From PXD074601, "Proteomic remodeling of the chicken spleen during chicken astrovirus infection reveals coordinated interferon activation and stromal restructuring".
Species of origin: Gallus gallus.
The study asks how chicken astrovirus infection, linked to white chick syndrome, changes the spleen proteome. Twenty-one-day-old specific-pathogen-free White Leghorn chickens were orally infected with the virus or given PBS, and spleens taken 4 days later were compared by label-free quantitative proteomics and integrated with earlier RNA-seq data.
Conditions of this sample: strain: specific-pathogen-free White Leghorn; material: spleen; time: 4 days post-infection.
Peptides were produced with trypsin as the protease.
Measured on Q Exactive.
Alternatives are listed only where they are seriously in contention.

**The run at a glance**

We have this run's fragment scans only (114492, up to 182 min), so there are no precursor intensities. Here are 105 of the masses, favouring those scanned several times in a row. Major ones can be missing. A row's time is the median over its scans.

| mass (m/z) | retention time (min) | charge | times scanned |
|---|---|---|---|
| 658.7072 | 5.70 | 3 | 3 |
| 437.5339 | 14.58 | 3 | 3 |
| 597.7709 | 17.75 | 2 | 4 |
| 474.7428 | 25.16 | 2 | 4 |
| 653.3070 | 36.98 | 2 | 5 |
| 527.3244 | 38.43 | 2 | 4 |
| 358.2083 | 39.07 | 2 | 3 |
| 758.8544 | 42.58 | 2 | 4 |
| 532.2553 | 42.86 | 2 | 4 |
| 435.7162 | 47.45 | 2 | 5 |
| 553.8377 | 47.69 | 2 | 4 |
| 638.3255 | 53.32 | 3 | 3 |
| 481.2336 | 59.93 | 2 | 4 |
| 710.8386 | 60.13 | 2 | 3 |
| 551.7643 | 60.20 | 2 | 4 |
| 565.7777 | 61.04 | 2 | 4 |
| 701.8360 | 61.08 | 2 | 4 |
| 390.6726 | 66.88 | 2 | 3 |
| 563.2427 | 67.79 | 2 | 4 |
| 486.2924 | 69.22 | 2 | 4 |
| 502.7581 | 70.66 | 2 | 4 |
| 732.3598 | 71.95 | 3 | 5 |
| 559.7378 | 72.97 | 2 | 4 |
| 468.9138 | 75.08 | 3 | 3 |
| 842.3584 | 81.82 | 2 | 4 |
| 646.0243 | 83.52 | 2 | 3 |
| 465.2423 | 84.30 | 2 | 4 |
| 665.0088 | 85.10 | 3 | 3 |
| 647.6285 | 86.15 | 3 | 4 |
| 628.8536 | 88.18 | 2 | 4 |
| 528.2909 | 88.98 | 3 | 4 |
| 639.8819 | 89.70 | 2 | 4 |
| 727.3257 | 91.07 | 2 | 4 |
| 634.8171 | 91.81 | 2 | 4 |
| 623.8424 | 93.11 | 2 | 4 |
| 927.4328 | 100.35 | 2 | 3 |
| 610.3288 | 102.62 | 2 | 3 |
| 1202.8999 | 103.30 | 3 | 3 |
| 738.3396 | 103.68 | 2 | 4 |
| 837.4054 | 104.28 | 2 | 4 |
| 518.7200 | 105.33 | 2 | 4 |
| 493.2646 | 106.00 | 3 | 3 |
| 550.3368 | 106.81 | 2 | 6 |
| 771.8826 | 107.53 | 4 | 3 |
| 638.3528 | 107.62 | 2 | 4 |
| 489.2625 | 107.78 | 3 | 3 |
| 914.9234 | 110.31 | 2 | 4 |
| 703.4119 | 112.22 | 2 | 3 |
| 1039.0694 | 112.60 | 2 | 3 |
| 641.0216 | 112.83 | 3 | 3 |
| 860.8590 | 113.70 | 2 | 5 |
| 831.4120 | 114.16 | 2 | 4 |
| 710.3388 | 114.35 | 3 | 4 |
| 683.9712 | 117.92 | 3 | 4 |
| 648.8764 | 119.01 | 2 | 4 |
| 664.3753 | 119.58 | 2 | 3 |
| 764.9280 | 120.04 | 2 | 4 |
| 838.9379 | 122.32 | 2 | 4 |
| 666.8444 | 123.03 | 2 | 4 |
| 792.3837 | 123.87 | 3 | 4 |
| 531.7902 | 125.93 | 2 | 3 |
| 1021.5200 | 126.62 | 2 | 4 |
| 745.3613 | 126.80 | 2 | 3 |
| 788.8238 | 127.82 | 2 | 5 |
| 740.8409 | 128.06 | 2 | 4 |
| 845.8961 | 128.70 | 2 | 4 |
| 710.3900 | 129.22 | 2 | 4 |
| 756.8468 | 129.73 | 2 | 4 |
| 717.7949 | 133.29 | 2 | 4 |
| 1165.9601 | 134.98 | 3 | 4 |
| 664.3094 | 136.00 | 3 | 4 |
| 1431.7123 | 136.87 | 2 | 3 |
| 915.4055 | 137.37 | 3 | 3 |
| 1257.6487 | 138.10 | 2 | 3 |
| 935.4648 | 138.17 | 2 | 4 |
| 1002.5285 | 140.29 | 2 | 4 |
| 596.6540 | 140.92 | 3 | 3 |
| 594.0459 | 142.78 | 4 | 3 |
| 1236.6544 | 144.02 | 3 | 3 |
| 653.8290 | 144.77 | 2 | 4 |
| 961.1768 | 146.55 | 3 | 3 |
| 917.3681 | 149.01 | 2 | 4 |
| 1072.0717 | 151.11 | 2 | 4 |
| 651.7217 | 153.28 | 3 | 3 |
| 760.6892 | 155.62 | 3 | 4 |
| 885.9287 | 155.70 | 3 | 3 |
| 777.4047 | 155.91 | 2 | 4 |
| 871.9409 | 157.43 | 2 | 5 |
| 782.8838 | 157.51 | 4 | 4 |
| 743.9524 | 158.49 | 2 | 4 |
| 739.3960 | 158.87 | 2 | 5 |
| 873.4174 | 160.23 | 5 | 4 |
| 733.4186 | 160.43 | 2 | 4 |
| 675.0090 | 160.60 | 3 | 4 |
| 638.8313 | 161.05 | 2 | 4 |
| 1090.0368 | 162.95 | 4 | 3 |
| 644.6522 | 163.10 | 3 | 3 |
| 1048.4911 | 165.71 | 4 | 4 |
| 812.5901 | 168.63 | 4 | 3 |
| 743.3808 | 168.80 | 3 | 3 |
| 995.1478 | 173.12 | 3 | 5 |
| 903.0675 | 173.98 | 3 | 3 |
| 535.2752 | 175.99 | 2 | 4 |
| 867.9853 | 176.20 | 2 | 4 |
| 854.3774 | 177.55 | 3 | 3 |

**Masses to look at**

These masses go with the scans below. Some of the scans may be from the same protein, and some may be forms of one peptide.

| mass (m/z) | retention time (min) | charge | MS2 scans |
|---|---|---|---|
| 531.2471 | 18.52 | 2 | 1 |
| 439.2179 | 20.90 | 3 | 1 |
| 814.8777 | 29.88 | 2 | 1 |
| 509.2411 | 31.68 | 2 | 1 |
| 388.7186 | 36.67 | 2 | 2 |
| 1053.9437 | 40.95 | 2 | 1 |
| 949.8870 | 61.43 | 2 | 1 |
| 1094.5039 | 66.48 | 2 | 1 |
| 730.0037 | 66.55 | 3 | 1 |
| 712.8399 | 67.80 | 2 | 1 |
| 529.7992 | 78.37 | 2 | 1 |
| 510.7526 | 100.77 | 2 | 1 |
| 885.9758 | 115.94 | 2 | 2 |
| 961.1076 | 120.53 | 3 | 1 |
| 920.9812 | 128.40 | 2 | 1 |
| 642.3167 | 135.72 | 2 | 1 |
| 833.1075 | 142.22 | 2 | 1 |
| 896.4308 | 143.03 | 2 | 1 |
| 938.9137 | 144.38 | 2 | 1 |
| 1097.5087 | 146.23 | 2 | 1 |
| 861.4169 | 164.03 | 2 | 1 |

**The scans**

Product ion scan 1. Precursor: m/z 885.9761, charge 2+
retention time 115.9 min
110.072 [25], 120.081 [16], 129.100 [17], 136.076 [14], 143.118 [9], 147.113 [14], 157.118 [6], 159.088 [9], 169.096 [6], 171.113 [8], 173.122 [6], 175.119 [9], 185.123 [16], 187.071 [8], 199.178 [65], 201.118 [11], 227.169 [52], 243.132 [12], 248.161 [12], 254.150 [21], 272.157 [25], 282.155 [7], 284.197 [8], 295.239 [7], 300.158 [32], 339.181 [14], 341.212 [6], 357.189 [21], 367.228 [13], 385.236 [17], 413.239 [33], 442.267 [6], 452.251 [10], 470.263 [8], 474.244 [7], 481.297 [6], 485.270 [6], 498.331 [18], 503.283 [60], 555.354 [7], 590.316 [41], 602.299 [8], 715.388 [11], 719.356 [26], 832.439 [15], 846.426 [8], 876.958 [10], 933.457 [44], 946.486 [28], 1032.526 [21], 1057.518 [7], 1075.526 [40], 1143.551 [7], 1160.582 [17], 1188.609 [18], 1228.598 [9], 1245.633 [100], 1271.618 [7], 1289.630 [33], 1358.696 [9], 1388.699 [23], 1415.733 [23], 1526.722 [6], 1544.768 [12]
Annotation: 1245.633: y12; 199.178: a2; 503.283: y5; 590.316: y6; 1075.526: y10; 413.239: b4; 946.486: y9; 719.356: y7; 1415.733: y14; 1188.609: y11; 832.439: y8; 147.113: y1; 1544.768: y15; 248.161: y2; 243.132: LE internal; 1228.598: y12-NH3; 143.118: GI-CO internal; 187.071: EG internal; 284.197: IGL internal; 470.263: LENL internal; 171.113: GI internal; 1057.518: y10-H2O; 485.270: y5-H2O
Plausible peptides: {"LLEGIGLENLESPSATK": 0.99}

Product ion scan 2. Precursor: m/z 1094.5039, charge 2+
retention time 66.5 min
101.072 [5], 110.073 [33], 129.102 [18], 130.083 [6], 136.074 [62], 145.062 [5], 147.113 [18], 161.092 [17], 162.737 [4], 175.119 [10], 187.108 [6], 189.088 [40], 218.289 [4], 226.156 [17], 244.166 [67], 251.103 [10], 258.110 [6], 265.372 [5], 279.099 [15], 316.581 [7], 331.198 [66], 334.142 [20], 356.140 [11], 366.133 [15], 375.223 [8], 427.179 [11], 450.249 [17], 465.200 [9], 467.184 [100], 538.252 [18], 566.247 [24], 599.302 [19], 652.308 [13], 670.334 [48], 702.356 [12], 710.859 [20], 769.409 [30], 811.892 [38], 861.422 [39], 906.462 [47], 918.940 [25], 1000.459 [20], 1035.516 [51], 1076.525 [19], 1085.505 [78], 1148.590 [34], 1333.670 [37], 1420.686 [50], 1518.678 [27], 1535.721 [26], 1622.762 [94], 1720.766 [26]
Annotation: 467.184: b4; 1622.762: y15; 1085.505: prec-H2O++; 244.166: y2; 331.198: y3; 136.074: Imm-Y; 1035.516: y9; 1420.686: y13; 670.334: y6; 906.462: y8; 189.088: b2; 861.422: y16++; 811.892: y15++; 1333.670: y12; 1148.590: y10; 110.073: Imm-H; 769.409: y7; 1518.678: b14; 1535.721: y14; 1720.766: b16; 918.940: y17++; 566.247: b5; 1000.459: y18++; 334.142: b3-H2O; 710.859: y13++; 599.302: y5; 129.102: y1-H2O; 147.113: y1; 538.252: a5; 450.249: y4-H2O; 161.092: a2; 226.156: y2-H2O; 366.133: SYD internal; 279.099: YD internal; 427.179: AMHS internal; 356.140: MHS internal; 251.103: SY internal; 465.200: SYDV internal; 187.108: VS internal; 101.072: Imm-Q; 145.062: SG internal
Plausible peptides: {"TSYDVSDSGQLEHVAMHSPK": 0.99}

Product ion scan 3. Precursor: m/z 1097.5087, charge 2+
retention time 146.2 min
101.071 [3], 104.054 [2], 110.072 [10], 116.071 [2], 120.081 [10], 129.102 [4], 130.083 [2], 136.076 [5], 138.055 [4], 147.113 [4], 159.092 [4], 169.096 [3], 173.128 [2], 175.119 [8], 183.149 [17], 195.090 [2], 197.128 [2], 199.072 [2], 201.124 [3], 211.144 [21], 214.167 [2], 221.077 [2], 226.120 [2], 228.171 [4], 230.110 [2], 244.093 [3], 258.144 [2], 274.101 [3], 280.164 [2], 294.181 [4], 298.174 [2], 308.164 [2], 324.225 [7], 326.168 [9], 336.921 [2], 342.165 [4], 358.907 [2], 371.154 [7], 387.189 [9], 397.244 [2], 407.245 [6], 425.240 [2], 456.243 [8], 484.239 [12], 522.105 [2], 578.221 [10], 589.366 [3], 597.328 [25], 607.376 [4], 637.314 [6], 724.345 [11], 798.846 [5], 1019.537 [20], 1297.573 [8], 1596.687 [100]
Annotation: 1596.687: y14; 597.328: b6; 211.144: PL internal; 1019.537: y9; 183.149: PL-CO internal; 484.239: b5; 724.345: y6; 120.081: Imm-F; 1297.573: y11; 175.119: y1; 456.243: a5; 371.154: b4; 637.314: y5; 798.846: y14++; 274.101: b3; 197.128: PV internal; 298.174: LPS internal; 425.240: EPVV internal; 280.164: LPS-H2O internal; 104.054: Imm-M
Plausible peptides: {"GTDPLLPSDC[+45.9877]EPVVSPSMFR selected as M+1": 0.90}

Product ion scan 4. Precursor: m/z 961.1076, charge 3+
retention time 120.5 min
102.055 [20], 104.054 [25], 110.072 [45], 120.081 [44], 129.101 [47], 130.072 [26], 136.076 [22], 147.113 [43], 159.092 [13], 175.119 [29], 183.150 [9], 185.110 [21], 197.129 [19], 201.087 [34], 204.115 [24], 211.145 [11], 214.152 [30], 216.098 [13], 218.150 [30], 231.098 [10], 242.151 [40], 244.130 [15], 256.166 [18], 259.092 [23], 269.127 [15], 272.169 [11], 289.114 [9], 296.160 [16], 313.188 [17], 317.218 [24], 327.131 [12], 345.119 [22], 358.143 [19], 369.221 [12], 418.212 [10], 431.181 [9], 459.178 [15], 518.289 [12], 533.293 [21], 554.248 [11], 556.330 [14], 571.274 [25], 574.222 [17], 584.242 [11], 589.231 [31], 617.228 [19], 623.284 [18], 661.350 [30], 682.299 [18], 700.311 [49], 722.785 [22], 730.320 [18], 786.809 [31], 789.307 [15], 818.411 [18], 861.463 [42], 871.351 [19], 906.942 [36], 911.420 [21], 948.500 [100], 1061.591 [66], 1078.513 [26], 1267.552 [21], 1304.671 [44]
Annotation: 948.500: y9; 1061.591: y10; 700.311: b6; 129.101: y1-H2O; 147.113: y1; 861.463: y8; 242.151: b2; 214.152: a2; 661.350: y6; 218.150: y2; 571.274: b5; 104.054: Imm-M; 317.218: y3; 533.293: y5; 102.055: Imm-E; 358.143: EPM internal; 682.299: b6-H2O; 313.188: b3; 574.222: PMETD internal; 296.160: b3-NH3; 554.248: b5-NH3; 289.114: SSN internal
Plausible peptides: {"QLAEEEPMETDQSSNMLSSIQSEVAK": 0.90}

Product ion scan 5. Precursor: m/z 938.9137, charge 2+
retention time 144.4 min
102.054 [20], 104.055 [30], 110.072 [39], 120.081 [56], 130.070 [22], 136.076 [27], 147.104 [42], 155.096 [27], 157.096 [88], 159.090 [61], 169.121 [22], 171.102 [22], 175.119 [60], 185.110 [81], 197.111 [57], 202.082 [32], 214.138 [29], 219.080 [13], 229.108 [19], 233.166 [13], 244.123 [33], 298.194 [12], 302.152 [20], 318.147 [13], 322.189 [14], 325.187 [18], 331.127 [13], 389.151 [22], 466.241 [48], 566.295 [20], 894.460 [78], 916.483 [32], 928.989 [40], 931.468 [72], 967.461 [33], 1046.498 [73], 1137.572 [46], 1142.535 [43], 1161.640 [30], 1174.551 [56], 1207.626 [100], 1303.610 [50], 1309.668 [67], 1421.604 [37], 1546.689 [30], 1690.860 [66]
Annotation: no ion series assigned
Plausible peptides: no peptide assigned

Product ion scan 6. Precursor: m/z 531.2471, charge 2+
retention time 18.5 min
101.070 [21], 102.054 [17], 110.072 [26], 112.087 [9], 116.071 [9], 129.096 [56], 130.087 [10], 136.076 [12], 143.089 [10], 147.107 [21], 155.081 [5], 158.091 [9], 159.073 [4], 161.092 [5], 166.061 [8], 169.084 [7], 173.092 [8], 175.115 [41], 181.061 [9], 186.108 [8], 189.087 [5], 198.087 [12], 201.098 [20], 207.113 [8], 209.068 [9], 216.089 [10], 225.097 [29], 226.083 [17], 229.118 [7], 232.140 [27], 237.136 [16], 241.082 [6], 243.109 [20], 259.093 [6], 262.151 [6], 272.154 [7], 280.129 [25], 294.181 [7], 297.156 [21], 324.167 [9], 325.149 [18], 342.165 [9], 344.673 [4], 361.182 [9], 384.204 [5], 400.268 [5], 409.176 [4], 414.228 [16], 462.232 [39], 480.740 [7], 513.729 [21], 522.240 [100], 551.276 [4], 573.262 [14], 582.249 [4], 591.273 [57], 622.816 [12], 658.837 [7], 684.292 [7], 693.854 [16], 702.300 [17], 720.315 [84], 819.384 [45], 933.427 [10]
Annotation: 522.240: prec-H2O++; 720.315: y6; 591.273: y5; 819.384: y7; 462.232: y4; 225.097: b2-H2O; 232.140: y2; 101.070: a1; 243.109: b2; 325.149: b3-NH3; 702.300: y6-H2O; 102.054: Imm-E; 226.083: b2-NH3; 573.262: y5-H2O; 933.427: y8; 324.167: b3-H2O; 112.087: Imm-R-NH3; 158.091: y1-NH3; 361.182: y3; 229.118: VE internal; 241.082: EE-H2O internal; 259.093: EE internal; 582.249: b5-H2O
Plausible peptides: {"QNVEETEGR": 0.99}

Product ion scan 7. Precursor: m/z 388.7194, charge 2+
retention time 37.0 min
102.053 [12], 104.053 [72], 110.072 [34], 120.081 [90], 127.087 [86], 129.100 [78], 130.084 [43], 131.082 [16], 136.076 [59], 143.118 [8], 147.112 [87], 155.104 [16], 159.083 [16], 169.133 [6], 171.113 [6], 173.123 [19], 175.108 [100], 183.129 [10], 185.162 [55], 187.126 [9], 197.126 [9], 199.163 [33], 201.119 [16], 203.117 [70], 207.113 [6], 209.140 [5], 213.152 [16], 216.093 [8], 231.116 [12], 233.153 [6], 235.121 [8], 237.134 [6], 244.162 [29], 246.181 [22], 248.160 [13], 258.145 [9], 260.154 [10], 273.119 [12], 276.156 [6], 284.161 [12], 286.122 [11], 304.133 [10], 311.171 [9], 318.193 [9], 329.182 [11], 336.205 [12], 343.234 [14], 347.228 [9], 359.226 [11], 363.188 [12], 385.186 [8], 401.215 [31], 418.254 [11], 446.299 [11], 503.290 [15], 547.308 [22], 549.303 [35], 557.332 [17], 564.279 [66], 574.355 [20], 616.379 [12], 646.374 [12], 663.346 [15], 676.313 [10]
Annotation: 147.112: y1; 104.053: Imm-M; 130.084: y1-NH3; 401.215: b4; 663.346: y6; 248.160: y2; 143.118: a2; 171.113: b2
Plausible peptides: {"IGMVQTK": 0.75}

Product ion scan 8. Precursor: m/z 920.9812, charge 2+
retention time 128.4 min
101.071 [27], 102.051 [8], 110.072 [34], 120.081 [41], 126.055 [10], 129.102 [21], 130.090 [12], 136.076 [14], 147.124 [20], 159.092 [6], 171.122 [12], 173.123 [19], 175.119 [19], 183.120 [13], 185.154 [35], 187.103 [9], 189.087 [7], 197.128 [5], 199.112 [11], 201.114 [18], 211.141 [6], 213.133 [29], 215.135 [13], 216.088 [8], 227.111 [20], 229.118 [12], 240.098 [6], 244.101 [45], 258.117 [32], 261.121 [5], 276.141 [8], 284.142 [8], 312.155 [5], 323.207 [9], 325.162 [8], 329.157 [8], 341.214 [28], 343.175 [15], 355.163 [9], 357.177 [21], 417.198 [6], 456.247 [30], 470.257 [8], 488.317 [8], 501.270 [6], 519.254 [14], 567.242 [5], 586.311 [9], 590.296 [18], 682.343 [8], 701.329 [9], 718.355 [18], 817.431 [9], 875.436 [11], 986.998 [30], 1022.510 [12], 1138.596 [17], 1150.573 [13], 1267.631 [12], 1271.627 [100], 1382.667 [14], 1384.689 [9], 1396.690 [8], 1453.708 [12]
Annotation: 1271.627: y11; 456.247: b4; 341.214: b3; 101.071: Imm-Q; 357.177: QDL internal; 129.102: y1-H2O; 718.355: y6; 590.296: y5; 519.254: y4; 323.207: b3-H2O; 817.431: y7; 701.329: y6-NH3; 1384.689: y12; 682.343: PDELVQ internal; 159.092: Imm-W
Plausible peptides: {"LVQDLPDELVQAGWEK selected as M+1": 0.90}

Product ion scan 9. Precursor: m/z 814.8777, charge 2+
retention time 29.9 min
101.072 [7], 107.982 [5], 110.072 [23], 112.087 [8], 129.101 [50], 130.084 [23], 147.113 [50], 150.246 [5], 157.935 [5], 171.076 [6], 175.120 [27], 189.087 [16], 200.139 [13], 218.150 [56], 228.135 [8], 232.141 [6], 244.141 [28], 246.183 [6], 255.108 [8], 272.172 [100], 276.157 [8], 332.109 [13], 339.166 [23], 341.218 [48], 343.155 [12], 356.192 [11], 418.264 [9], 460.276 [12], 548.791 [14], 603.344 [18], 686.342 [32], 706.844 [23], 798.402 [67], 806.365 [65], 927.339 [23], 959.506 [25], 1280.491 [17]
Annotation: 806.365: prec-NH3++; 218.150: y2; 147.113: y1; 129.101: y1-H2O; 959.506: y9; 927.339: b8; 130.084: y1-NH3; 706.844: y13++; 110.072: Imm-H; 603.344: y6; 189.087: a2; 548.791: y10++; 200.139: y2-H2O; 332.109: b3; 418.264: y4; 101.072: Imm-Q
Plausible peptides: {"SEDSNHQEVANSLAK": 0.99}

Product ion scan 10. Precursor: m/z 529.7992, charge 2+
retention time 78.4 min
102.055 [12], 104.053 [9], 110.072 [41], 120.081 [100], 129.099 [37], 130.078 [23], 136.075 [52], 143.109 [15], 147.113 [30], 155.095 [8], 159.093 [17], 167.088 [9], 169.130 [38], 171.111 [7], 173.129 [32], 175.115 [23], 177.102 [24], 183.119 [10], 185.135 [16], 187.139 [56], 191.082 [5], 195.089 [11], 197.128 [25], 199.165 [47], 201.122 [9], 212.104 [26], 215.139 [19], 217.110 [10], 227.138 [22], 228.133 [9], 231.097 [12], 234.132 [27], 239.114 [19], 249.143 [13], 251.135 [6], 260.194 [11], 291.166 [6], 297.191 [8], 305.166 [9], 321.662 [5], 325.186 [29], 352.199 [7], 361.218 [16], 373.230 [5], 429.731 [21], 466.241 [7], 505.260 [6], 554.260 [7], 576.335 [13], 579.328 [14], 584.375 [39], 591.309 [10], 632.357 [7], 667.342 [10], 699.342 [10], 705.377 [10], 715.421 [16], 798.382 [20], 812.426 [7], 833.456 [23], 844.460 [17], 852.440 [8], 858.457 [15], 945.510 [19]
Annotation: 584.375: y5; 147.113: y1; 197.128: b2-H2O; 945.510: y8; 215.139: b2; 844.460: y7; 715.421: y6; 102.055: Imm-E; 260.194: y2; 104.053: Imm-M; 554.260: b5-H2O
Plausible peptides: {"ITEMPNIIK": 0.95}

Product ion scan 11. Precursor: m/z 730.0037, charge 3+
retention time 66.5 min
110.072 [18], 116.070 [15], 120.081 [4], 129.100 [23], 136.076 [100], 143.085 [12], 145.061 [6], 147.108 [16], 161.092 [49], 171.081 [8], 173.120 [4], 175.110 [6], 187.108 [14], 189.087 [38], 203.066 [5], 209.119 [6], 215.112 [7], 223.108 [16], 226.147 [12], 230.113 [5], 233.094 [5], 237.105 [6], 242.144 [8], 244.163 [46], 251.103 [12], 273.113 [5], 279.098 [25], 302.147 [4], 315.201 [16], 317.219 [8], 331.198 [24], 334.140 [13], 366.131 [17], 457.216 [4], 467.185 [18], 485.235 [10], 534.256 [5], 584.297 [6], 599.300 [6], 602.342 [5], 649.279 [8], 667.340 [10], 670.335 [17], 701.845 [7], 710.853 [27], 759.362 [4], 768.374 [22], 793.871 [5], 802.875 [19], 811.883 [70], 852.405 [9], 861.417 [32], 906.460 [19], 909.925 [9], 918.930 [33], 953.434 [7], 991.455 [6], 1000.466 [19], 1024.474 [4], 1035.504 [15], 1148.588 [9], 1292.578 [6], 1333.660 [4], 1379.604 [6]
Same neutral mass as scan 2, at another charge and at about the same time. Recurring here: that scan's y9, y10, y12, y13++, y15++, y16++, y17++ and y18++.
Annotation: 136.076: Imm-Y; 811.883: y15++; 161.092: a2; 244.163: y2; 189.087: b2; 918.930: y17++; 861.417: y16++; 710.853: y13++; 279.098: YD internal; 331.198: y3; 768.374: y14++; 906.460: y8; 1000.466: y18++; 802.875: y15-H2O++; 110.072: Imm-H; 670.335: y6; 366.131: SYD internal; 223.108: SY-CO internal; 1035.504: y9; 187.108: VS internal; 334.140: b3-H2O; 251.103: SY internal; 667.340: y12++; 1148.588: y10; 852.405: y16-H2O++; 909.925: y17-H2O++; 701.845: y13-H2O++; 599.300: y5; 145.061: SG internal; 991.455: y18-H2O++; 203.066: SD internal; 233.094: SY-H2O internal; 759.362: y14-H2O++; 1333.660: y12
Plausible peptides: {"TSYDVSDSGQLEHVAMHSPK": 0.99}

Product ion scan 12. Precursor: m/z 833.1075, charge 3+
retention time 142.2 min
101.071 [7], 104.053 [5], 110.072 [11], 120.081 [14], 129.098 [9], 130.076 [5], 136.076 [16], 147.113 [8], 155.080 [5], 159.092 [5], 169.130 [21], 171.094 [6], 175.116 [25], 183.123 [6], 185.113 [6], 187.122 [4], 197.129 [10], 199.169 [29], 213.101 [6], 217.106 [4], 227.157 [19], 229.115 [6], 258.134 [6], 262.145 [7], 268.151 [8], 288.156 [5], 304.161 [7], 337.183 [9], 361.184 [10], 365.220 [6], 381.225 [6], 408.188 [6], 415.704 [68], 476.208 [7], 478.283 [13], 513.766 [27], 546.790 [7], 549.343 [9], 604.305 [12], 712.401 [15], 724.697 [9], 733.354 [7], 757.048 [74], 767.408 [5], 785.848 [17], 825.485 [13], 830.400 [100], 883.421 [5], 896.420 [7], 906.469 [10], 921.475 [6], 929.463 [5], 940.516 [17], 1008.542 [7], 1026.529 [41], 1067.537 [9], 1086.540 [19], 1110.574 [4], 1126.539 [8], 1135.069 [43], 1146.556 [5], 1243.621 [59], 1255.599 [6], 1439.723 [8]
Annotation: 830.400: y7; 757.048: y21+++; 415.704: y7++; 1135.069: y21++; 1026.529: y9; 513.766: y9++; 175.116: y1; 1086.540: y20++; 136.076: Imm-Y; 604.305: y5; 361.184: y3; 197.129: PV internal; 549.343: PPGLLA internal; 724.697: y20+++; 1126.539: y21-NH3++; 476.208: y4; 733.354: y6; 896.420: y16++; 365.220: LPPG internal; 155.080: PG internal; 929.463: y8
Plausible peptides: {"ILPPGLLAYLDSTDPVPEKDADR selected as M+2": 0.99}

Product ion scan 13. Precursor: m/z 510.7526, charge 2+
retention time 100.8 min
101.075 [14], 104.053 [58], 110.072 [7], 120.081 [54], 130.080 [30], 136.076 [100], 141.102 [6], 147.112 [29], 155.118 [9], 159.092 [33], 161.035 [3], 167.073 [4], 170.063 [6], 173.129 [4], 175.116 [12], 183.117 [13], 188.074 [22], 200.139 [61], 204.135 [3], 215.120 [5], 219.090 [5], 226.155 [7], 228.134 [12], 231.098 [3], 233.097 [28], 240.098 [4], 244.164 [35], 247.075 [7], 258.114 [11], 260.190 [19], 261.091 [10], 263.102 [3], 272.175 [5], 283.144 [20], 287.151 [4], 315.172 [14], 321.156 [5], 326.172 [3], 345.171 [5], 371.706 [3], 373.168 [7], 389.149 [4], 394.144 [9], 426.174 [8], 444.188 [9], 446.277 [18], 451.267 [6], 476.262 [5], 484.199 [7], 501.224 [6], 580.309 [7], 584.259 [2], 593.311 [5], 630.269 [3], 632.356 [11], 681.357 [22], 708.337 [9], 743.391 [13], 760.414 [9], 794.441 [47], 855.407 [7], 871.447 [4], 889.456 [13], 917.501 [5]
Annotation: 104.053: Imm-M; 159.092: Imm-W; 147.112: y1; 233.097: a2; 446.277: y3; 889.456: y6; 743.391: y5-NH3; 632.356: y4; 261.091: b2; 444.188: EQW internal; 760.414: y5; 426.174: EQW-H2O internal; 501.224: QWW internal; 871.447: y6-H2O; 389.149: b3; 630.269: EQWW internal
Plausible peptides: {"MEQWWLK": 0.95}

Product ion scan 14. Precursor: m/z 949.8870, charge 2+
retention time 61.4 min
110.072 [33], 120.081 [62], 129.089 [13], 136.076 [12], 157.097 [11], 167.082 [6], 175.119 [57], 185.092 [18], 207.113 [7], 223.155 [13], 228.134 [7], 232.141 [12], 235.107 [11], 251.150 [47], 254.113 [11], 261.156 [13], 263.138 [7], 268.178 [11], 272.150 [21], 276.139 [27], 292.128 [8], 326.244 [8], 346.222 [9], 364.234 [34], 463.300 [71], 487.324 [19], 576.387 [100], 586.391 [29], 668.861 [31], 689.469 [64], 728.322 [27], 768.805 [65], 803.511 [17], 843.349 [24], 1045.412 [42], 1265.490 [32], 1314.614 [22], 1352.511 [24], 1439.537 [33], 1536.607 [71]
Annotation: 1536.607: y14; 768.805: y14++; 120.081: Imm-F; 175.119: y1; 1045.412: y9; 1439.537: y13; 1265.490: y11; 276.139: b3; 728.322: y6; 843.349: y7; 1352.511: y12; 185.092: SP internal; 136.076: Imm-Y; 235.107: FS internal; 157.097: SP-CO internal; 292.128: GFS internal; 207.113: FS-CO internal; 167.082: SP-H2O internal
Plausible peptides: {"AGFSPSSGYSDDYSSTDR": 0.99}

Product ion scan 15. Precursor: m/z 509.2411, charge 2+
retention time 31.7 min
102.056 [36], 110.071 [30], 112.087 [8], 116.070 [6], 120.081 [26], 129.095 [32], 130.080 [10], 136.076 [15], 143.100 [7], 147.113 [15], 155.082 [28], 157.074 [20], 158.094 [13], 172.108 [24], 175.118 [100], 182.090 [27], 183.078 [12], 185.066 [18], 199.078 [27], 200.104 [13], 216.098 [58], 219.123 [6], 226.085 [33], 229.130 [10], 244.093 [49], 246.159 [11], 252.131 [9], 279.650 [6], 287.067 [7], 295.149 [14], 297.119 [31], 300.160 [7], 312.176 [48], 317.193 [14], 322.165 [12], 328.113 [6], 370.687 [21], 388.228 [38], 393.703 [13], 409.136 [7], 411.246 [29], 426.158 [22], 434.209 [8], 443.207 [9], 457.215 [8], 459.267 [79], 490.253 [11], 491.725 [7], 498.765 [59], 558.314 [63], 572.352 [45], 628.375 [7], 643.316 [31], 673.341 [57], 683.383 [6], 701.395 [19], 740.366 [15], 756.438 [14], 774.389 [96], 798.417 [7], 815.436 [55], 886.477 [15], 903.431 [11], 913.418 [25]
Annotation: 175.118: y1; 774.389: y6; 558.314: y4; 216.098: a2; 673.341: y5; 244.093: b2; 312.176: y2; 102.056: Imm-E; 226.085: b2-H2O; 110.071: Imm-H; 411.246: y3; 120.081: Imm-F; 295.149: y2-NH3; 158.094: y1-NH3; 903.431: y7; 112.087: Imm-R-NH3; 328.113: b3-NH3
Plausible peptides: {"NETDFVHR": 0.99}
Probable second peptide in the scan: QANELAAAAR (2+, m/z 507.77): 200.104: b2; 317.193: y3; 388.228: y4; 459.267: y5; 572.352: y6; 701.395: y7; 815.436: y8; 886.477: y9

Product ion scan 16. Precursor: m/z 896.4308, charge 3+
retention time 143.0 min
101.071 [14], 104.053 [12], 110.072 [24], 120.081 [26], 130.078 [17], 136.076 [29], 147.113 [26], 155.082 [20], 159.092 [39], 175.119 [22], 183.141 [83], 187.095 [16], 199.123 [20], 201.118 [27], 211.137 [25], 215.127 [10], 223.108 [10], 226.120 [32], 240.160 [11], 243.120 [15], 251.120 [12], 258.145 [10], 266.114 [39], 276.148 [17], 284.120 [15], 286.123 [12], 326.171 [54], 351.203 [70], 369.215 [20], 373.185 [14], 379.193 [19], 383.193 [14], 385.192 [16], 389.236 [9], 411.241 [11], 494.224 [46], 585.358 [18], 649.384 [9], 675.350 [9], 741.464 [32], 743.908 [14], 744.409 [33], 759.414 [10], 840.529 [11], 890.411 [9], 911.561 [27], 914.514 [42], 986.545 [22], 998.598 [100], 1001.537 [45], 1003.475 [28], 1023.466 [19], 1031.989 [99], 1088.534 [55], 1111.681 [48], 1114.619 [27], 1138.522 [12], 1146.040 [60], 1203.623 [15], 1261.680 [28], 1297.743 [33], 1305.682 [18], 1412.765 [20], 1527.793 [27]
Annotation: 998.598: y9; 1031.989: y18++; 1146.040: y20++; 1088.534: y19++; 326.171: PID internal; 1111.681: y10; 494.224: b5-H2O; 266.114: b3-H2O; 159.092: Imm-W; 1297.743: y11; 741.464: y6; 1003.475: y17++; 911.561: y8; 1527.793: y13; 147.113: y1; 1412.765: y12; 155.082: GP internal; 379.193: b4-H2O; 1023.466: y18-NH3++; 585.358: y5; 284.120: b3; 383.193: GPID internal; 101.071: Imm-Q; 840.529: y7; 258.145: y2-H2O; 890.411: prec-H2O+++; 649.384: y11++; 389.236: y3
Plausible peptides: {"EGPIDLGSC[+45.9877]NQDDWISAVRPVIEK": 0.99}

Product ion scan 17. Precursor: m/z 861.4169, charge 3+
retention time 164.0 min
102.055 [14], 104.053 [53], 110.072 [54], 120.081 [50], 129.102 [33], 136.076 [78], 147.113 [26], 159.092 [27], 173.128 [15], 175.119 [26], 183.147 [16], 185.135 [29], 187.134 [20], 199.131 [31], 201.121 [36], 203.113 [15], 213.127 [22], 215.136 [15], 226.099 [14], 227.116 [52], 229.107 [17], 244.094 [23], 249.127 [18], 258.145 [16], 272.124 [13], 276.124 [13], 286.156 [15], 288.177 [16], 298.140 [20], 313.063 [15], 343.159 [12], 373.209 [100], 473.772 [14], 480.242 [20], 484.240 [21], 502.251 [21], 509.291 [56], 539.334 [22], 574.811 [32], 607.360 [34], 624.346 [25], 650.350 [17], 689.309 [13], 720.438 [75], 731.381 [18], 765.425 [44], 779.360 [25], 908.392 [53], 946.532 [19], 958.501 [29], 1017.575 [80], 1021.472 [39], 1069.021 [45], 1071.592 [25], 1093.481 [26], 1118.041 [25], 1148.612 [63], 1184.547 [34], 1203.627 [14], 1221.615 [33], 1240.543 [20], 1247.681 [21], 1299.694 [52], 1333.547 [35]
Annotation: 373.209: y3; 1017.575: b10; 136.076: Imm-Y; 720.438: b7; 1148.612: b11; 509.291: b10++; 110.072: Imm-H; 104.053: Imm-M; 908.392: y7; 201.121: b2; 1333.547: y10; 607.360: b6; 1184.547: y9; 129.102: y1-H2O; 574.811: b11++; 147.113: y1; 779.360: y6; 624.346: b12++; 244.094: EN internal; 502.251: y4; 1247.681: b12; 484.240: y4-H2O; 298.140: PEA internal; 946.532: b9; 258.145: y2-H2O; 173.128: a2; 473.772: b9++; 102.055: Imm-E
Plausible peptides: {"SILGHVLPEAMVC[+45.9877]YLENYEPEK selected as M+2": 0.99}

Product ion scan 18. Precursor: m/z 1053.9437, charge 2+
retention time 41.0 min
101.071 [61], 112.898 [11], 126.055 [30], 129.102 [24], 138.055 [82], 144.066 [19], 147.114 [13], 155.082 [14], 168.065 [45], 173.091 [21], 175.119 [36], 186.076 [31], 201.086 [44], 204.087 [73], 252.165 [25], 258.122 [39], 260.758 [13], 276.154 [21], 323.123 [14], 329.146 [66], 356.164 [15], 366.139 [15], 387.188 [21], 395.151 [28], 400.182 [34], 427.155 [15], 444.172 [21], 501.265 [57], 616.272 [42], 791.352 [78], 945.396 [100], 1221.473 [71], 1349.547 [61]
Annotation: 791.352: y8; 1221.473: y12; 329.146: b3; 1349.547: y13; 101.071: Imm-Q; 201.086: b2; 400.182: b4; 129.102: y1-H2O; 387.188: y3-H2O; 276.154: y2; 173.091: a2; 444.172: QAED internal; 147.114: y1
Plausible peptides: {"AEQAEDLQDDAEGGNSAEEK selected as M+1": 0.90}

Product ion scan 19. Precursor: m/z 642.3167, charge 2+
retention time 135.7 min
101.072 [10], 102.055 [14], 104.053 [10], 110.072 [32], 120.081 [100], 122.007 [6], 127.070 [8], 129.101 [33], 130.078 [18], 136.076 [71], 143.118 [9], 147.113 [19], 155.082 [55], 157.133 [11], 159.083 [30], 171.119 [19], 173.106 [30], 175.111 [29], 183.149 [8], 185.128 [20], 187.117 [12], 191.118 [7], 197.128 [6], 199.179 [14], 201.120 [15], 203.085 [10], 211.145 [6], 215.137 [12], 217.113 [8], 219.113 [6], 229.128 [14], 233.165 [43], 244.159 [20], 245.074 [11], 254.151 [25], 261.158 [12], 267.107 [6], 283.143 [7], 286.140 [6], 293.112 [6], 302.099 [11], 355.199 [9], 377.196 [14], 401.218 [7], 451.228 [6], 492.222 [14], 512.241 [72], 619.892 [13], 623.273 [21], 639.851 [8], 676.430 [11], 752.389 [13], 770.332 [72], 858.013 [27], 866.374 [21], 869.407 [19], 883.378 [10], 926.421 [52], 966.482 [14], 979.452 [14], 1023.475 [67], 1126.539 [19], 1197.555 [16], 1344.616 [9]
Annotation: 120.081: Imm-F; 770.332: y6; 512.241: y9++; 1023.475: y9; 926.421: y8; 233.165: a2; 254.151: PGV internal; 869.407: y7; 377.196: y3; 492.222: y4; 261.158: b2; 104.053: Imm-M; 401.218: PGVF internal
Plausible peptides: {"FLPGVFMDAMR": 0.99}
Probable second peptide in the scan: IGDEYFAFITDC[+45.9877]KEPK (3+, m/z 641.30): 147.113: y1; 286.140: b3; 866.374: y7; 979.452: y8; 1197.555: y10

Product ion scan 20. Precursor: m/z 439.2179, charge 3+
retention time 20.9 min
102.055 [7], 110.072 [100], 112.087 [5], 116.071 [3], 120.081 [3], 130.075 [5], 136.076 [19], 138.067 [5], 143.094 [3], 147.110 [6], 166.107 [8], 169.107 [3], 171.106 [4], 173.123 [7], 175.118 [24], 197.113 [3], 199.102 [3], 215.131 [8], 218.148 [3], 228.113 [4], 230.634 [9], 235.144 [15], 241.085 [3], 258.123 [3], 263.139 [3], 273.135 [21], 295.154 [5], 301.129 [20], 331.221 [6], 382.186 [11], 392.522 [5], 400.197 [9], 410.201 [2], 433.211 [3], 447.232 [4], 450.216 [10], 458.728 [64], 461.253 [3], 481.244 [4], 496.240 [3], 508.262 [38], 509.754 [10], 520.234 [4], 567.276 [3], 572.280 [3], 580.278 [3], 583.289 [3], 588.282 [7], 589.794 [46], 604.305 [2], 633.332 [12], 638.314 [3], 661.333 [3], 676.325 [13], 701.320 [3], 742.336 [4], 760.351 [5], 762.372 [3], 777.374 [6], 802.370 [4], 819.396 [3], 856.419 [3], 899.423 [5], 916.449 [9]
Annotation: 110.072: Imm-H; 458.728: y7++; 589.794: y9++; 508.262: y8++; 175.118: y1; 273.135: a2; 301.129: b2; 136.076: Imm-Y; 235.144: YV-CO internal; 382.186: b3-H2O; 450.216: y7-NH3++; 230.634: y3++; 916.449: y7; 400.197: b3; 102.055: Imm-E; 331.221: y2; 112.087: Imm-R-NH3; 899.423: y7-NH3; 295.154: y4++; 742.336: PTEEER internal; 802.370: y6-NH3; 572.280: y4-NH3; 701.320: y5-NH3; 433.211: prec-H2O+++; 263.139: YV internal; 819.396: y6; 410.201: y6++
Plausible peptides: {"HYVPTEEERR": 0.99}

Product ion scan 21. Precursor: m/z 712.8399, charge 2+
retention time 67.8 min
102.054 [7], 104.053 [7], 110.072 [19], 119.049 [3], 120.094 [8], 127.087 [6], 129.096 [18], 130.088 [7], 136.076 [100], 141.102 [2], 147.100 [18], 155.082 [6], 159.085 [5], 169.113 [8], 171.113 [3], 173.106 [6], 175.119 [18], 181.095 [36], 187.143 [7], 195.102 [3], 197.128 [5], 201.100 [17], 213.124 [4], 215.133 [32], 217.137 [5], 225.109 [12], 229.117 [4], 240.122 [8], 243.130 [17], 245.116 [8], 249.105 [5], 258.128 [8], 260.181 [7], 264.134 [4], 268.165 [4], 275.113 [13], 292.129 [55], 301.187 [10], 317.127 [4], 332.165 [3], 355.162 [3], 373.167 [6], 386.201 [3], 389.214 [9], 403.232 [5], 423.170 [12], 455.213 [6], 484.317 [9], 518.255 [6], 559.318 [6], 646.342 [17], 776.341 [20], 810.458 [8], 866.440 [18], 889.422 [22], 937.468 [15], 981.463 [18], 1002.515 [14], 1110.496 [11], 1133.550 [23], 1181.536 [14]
Annotation: 136.076: Imm-Y; 292.129: b2; 1133.550: y9; 889.422: y7; 776.341: y6; 1002.515: y8; 423.170: b3; 389.214: y3; 102.054: Imm-E; 104.053: Imm-M; 130.088: y1-NH3; 518.255: y4; 264.134: a2
Plausible peptides: {"YQMLIEEENQK": 0.99}
Probable second peptide in the scan: ELAEDGYSGVEVR (2+, m/z 712.34): 175.119: y1; 403.232: y3; 559.318: y5; 866.440: y8; 981.463: y9; 1181.536: y11

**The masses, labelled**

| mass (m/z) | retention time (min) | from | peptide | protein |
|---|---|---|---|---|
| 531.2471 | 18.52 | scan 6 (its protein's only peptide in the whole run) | QNVEETEGR | MACROD2 (rests on one peptide) |
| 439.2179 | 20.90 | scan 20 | HYVPTEEERR | OCIAD2 |
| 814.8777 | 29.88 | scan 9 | SEDSNHQEVANSLAK | DNAJC13 |
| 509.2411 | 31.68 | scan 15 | NETDFVHR | PFKP |
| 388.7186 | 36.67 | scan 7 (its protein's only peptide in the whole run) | IGMVQTK (uncertain) | protein-tyrosine-phosphatase (A0A8V0XVI4), if the peptide is right (rests on one peptide) |
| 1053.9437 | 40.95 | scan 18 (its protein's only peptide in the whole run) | AEQAEDLQDDAEGGNSAEEK selected as M+1 | MACROD2 (rests on one peptide) |
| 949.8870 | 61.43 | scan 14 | AGFSPSSGYSDDYSSTDR | OCIAD2 |
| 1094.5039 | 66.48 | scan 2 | TSYDVSDSGQLEHVAMHSPK | PFKP |
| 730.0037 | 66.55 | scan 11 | TSYDVSDSGQLEHVAMHSPK | PFKP |
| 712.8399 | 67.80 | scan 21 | YQMLIEEENQK | UCHL5 |
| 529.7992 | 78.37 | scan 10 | ITEMPNIIK | DNAJC13 |
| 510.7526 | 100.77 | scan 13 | MEQWWLK | PFKP |
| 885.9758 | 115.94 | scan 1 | LLEGIGLENLESPSATK | DNAJC13 |
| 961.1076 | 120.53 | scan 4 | QLAEEEPMETDQSSNMLSSIQSEVAK | UCHL5 |
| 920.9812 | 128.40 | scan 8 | LVQDLPDELVQAGWEK selected as M+1 | PCIF1 |
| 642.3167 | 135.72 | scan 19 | FLPGVFMDAMR | DNAJC13 |
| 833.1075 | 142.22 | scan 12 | ILPPGLLAYLDSTDPVPEKDADR selected as M+2 | DNAJC13 |
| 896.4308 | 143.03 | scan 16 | EGPIDLGSC[+45.9877]NQDDWISAVRPVIEK | UCHL5 |
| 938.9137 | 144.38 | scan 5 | unassigned | - |
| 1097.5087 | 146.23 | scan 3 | GTDPLLPSDC[+45.9877]EPVVSPSMFR selected as M+1 | PCIF1 |
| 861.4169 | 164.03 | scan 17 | SILGHVLPEAMVC[+45.9877]YLENYEPEK selected as M+2 | DNAJC13 |

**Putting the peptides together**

- Scans 1, 9, 10, 12, 17 and 19: 6 peptides of DnaJ heat shock protein family (Hsp40) member C13 (DNAJC13, A0A8V0ZEQ5). These scans cover residues 672-694, 1183-1204, 1511-1519, 1583-1597, 1916-1926 and 2157-2173 of its 2257 residues.
- Scans 2, 11, 13 and 15: 3 peptides of ATP-dependent 6-phosphofructokinase (PFKP, A0A8V0XHN0). These scans cover residues 780-787, 790-796 and 809-828 of its 835 residues.
- Scans 3 and 8: 2 peptides of mRNA (2'-O-methyladenosine-N(6)-)-methyltransferase (PCIF1, A0A8V0YWB0). These scans cover residues 36-51 and 246-265 of its 707 residues.
- Scans 4, 16 and 21: 3 peptides of Ubiquitin carboxyl-terminal hydrolase (UCHL5, A0A8V0YGG7). These scans cover residues 197-220 and 255-291 of its 343 residues.
- Scans 6 and 18: 2 peptides of Mono-ADP ribosylhydrolase 2 (MACROD2, A0A8V0ZC75). These scans cover residues 150-178 of its 339 residues.
- Scans 14 and 20: 2 peptides of OCIA domain-containing protein 1 (OCIAD2, A0A8V0YX92). These scans cover residues 23-32 and 146-163 of its 253 residues.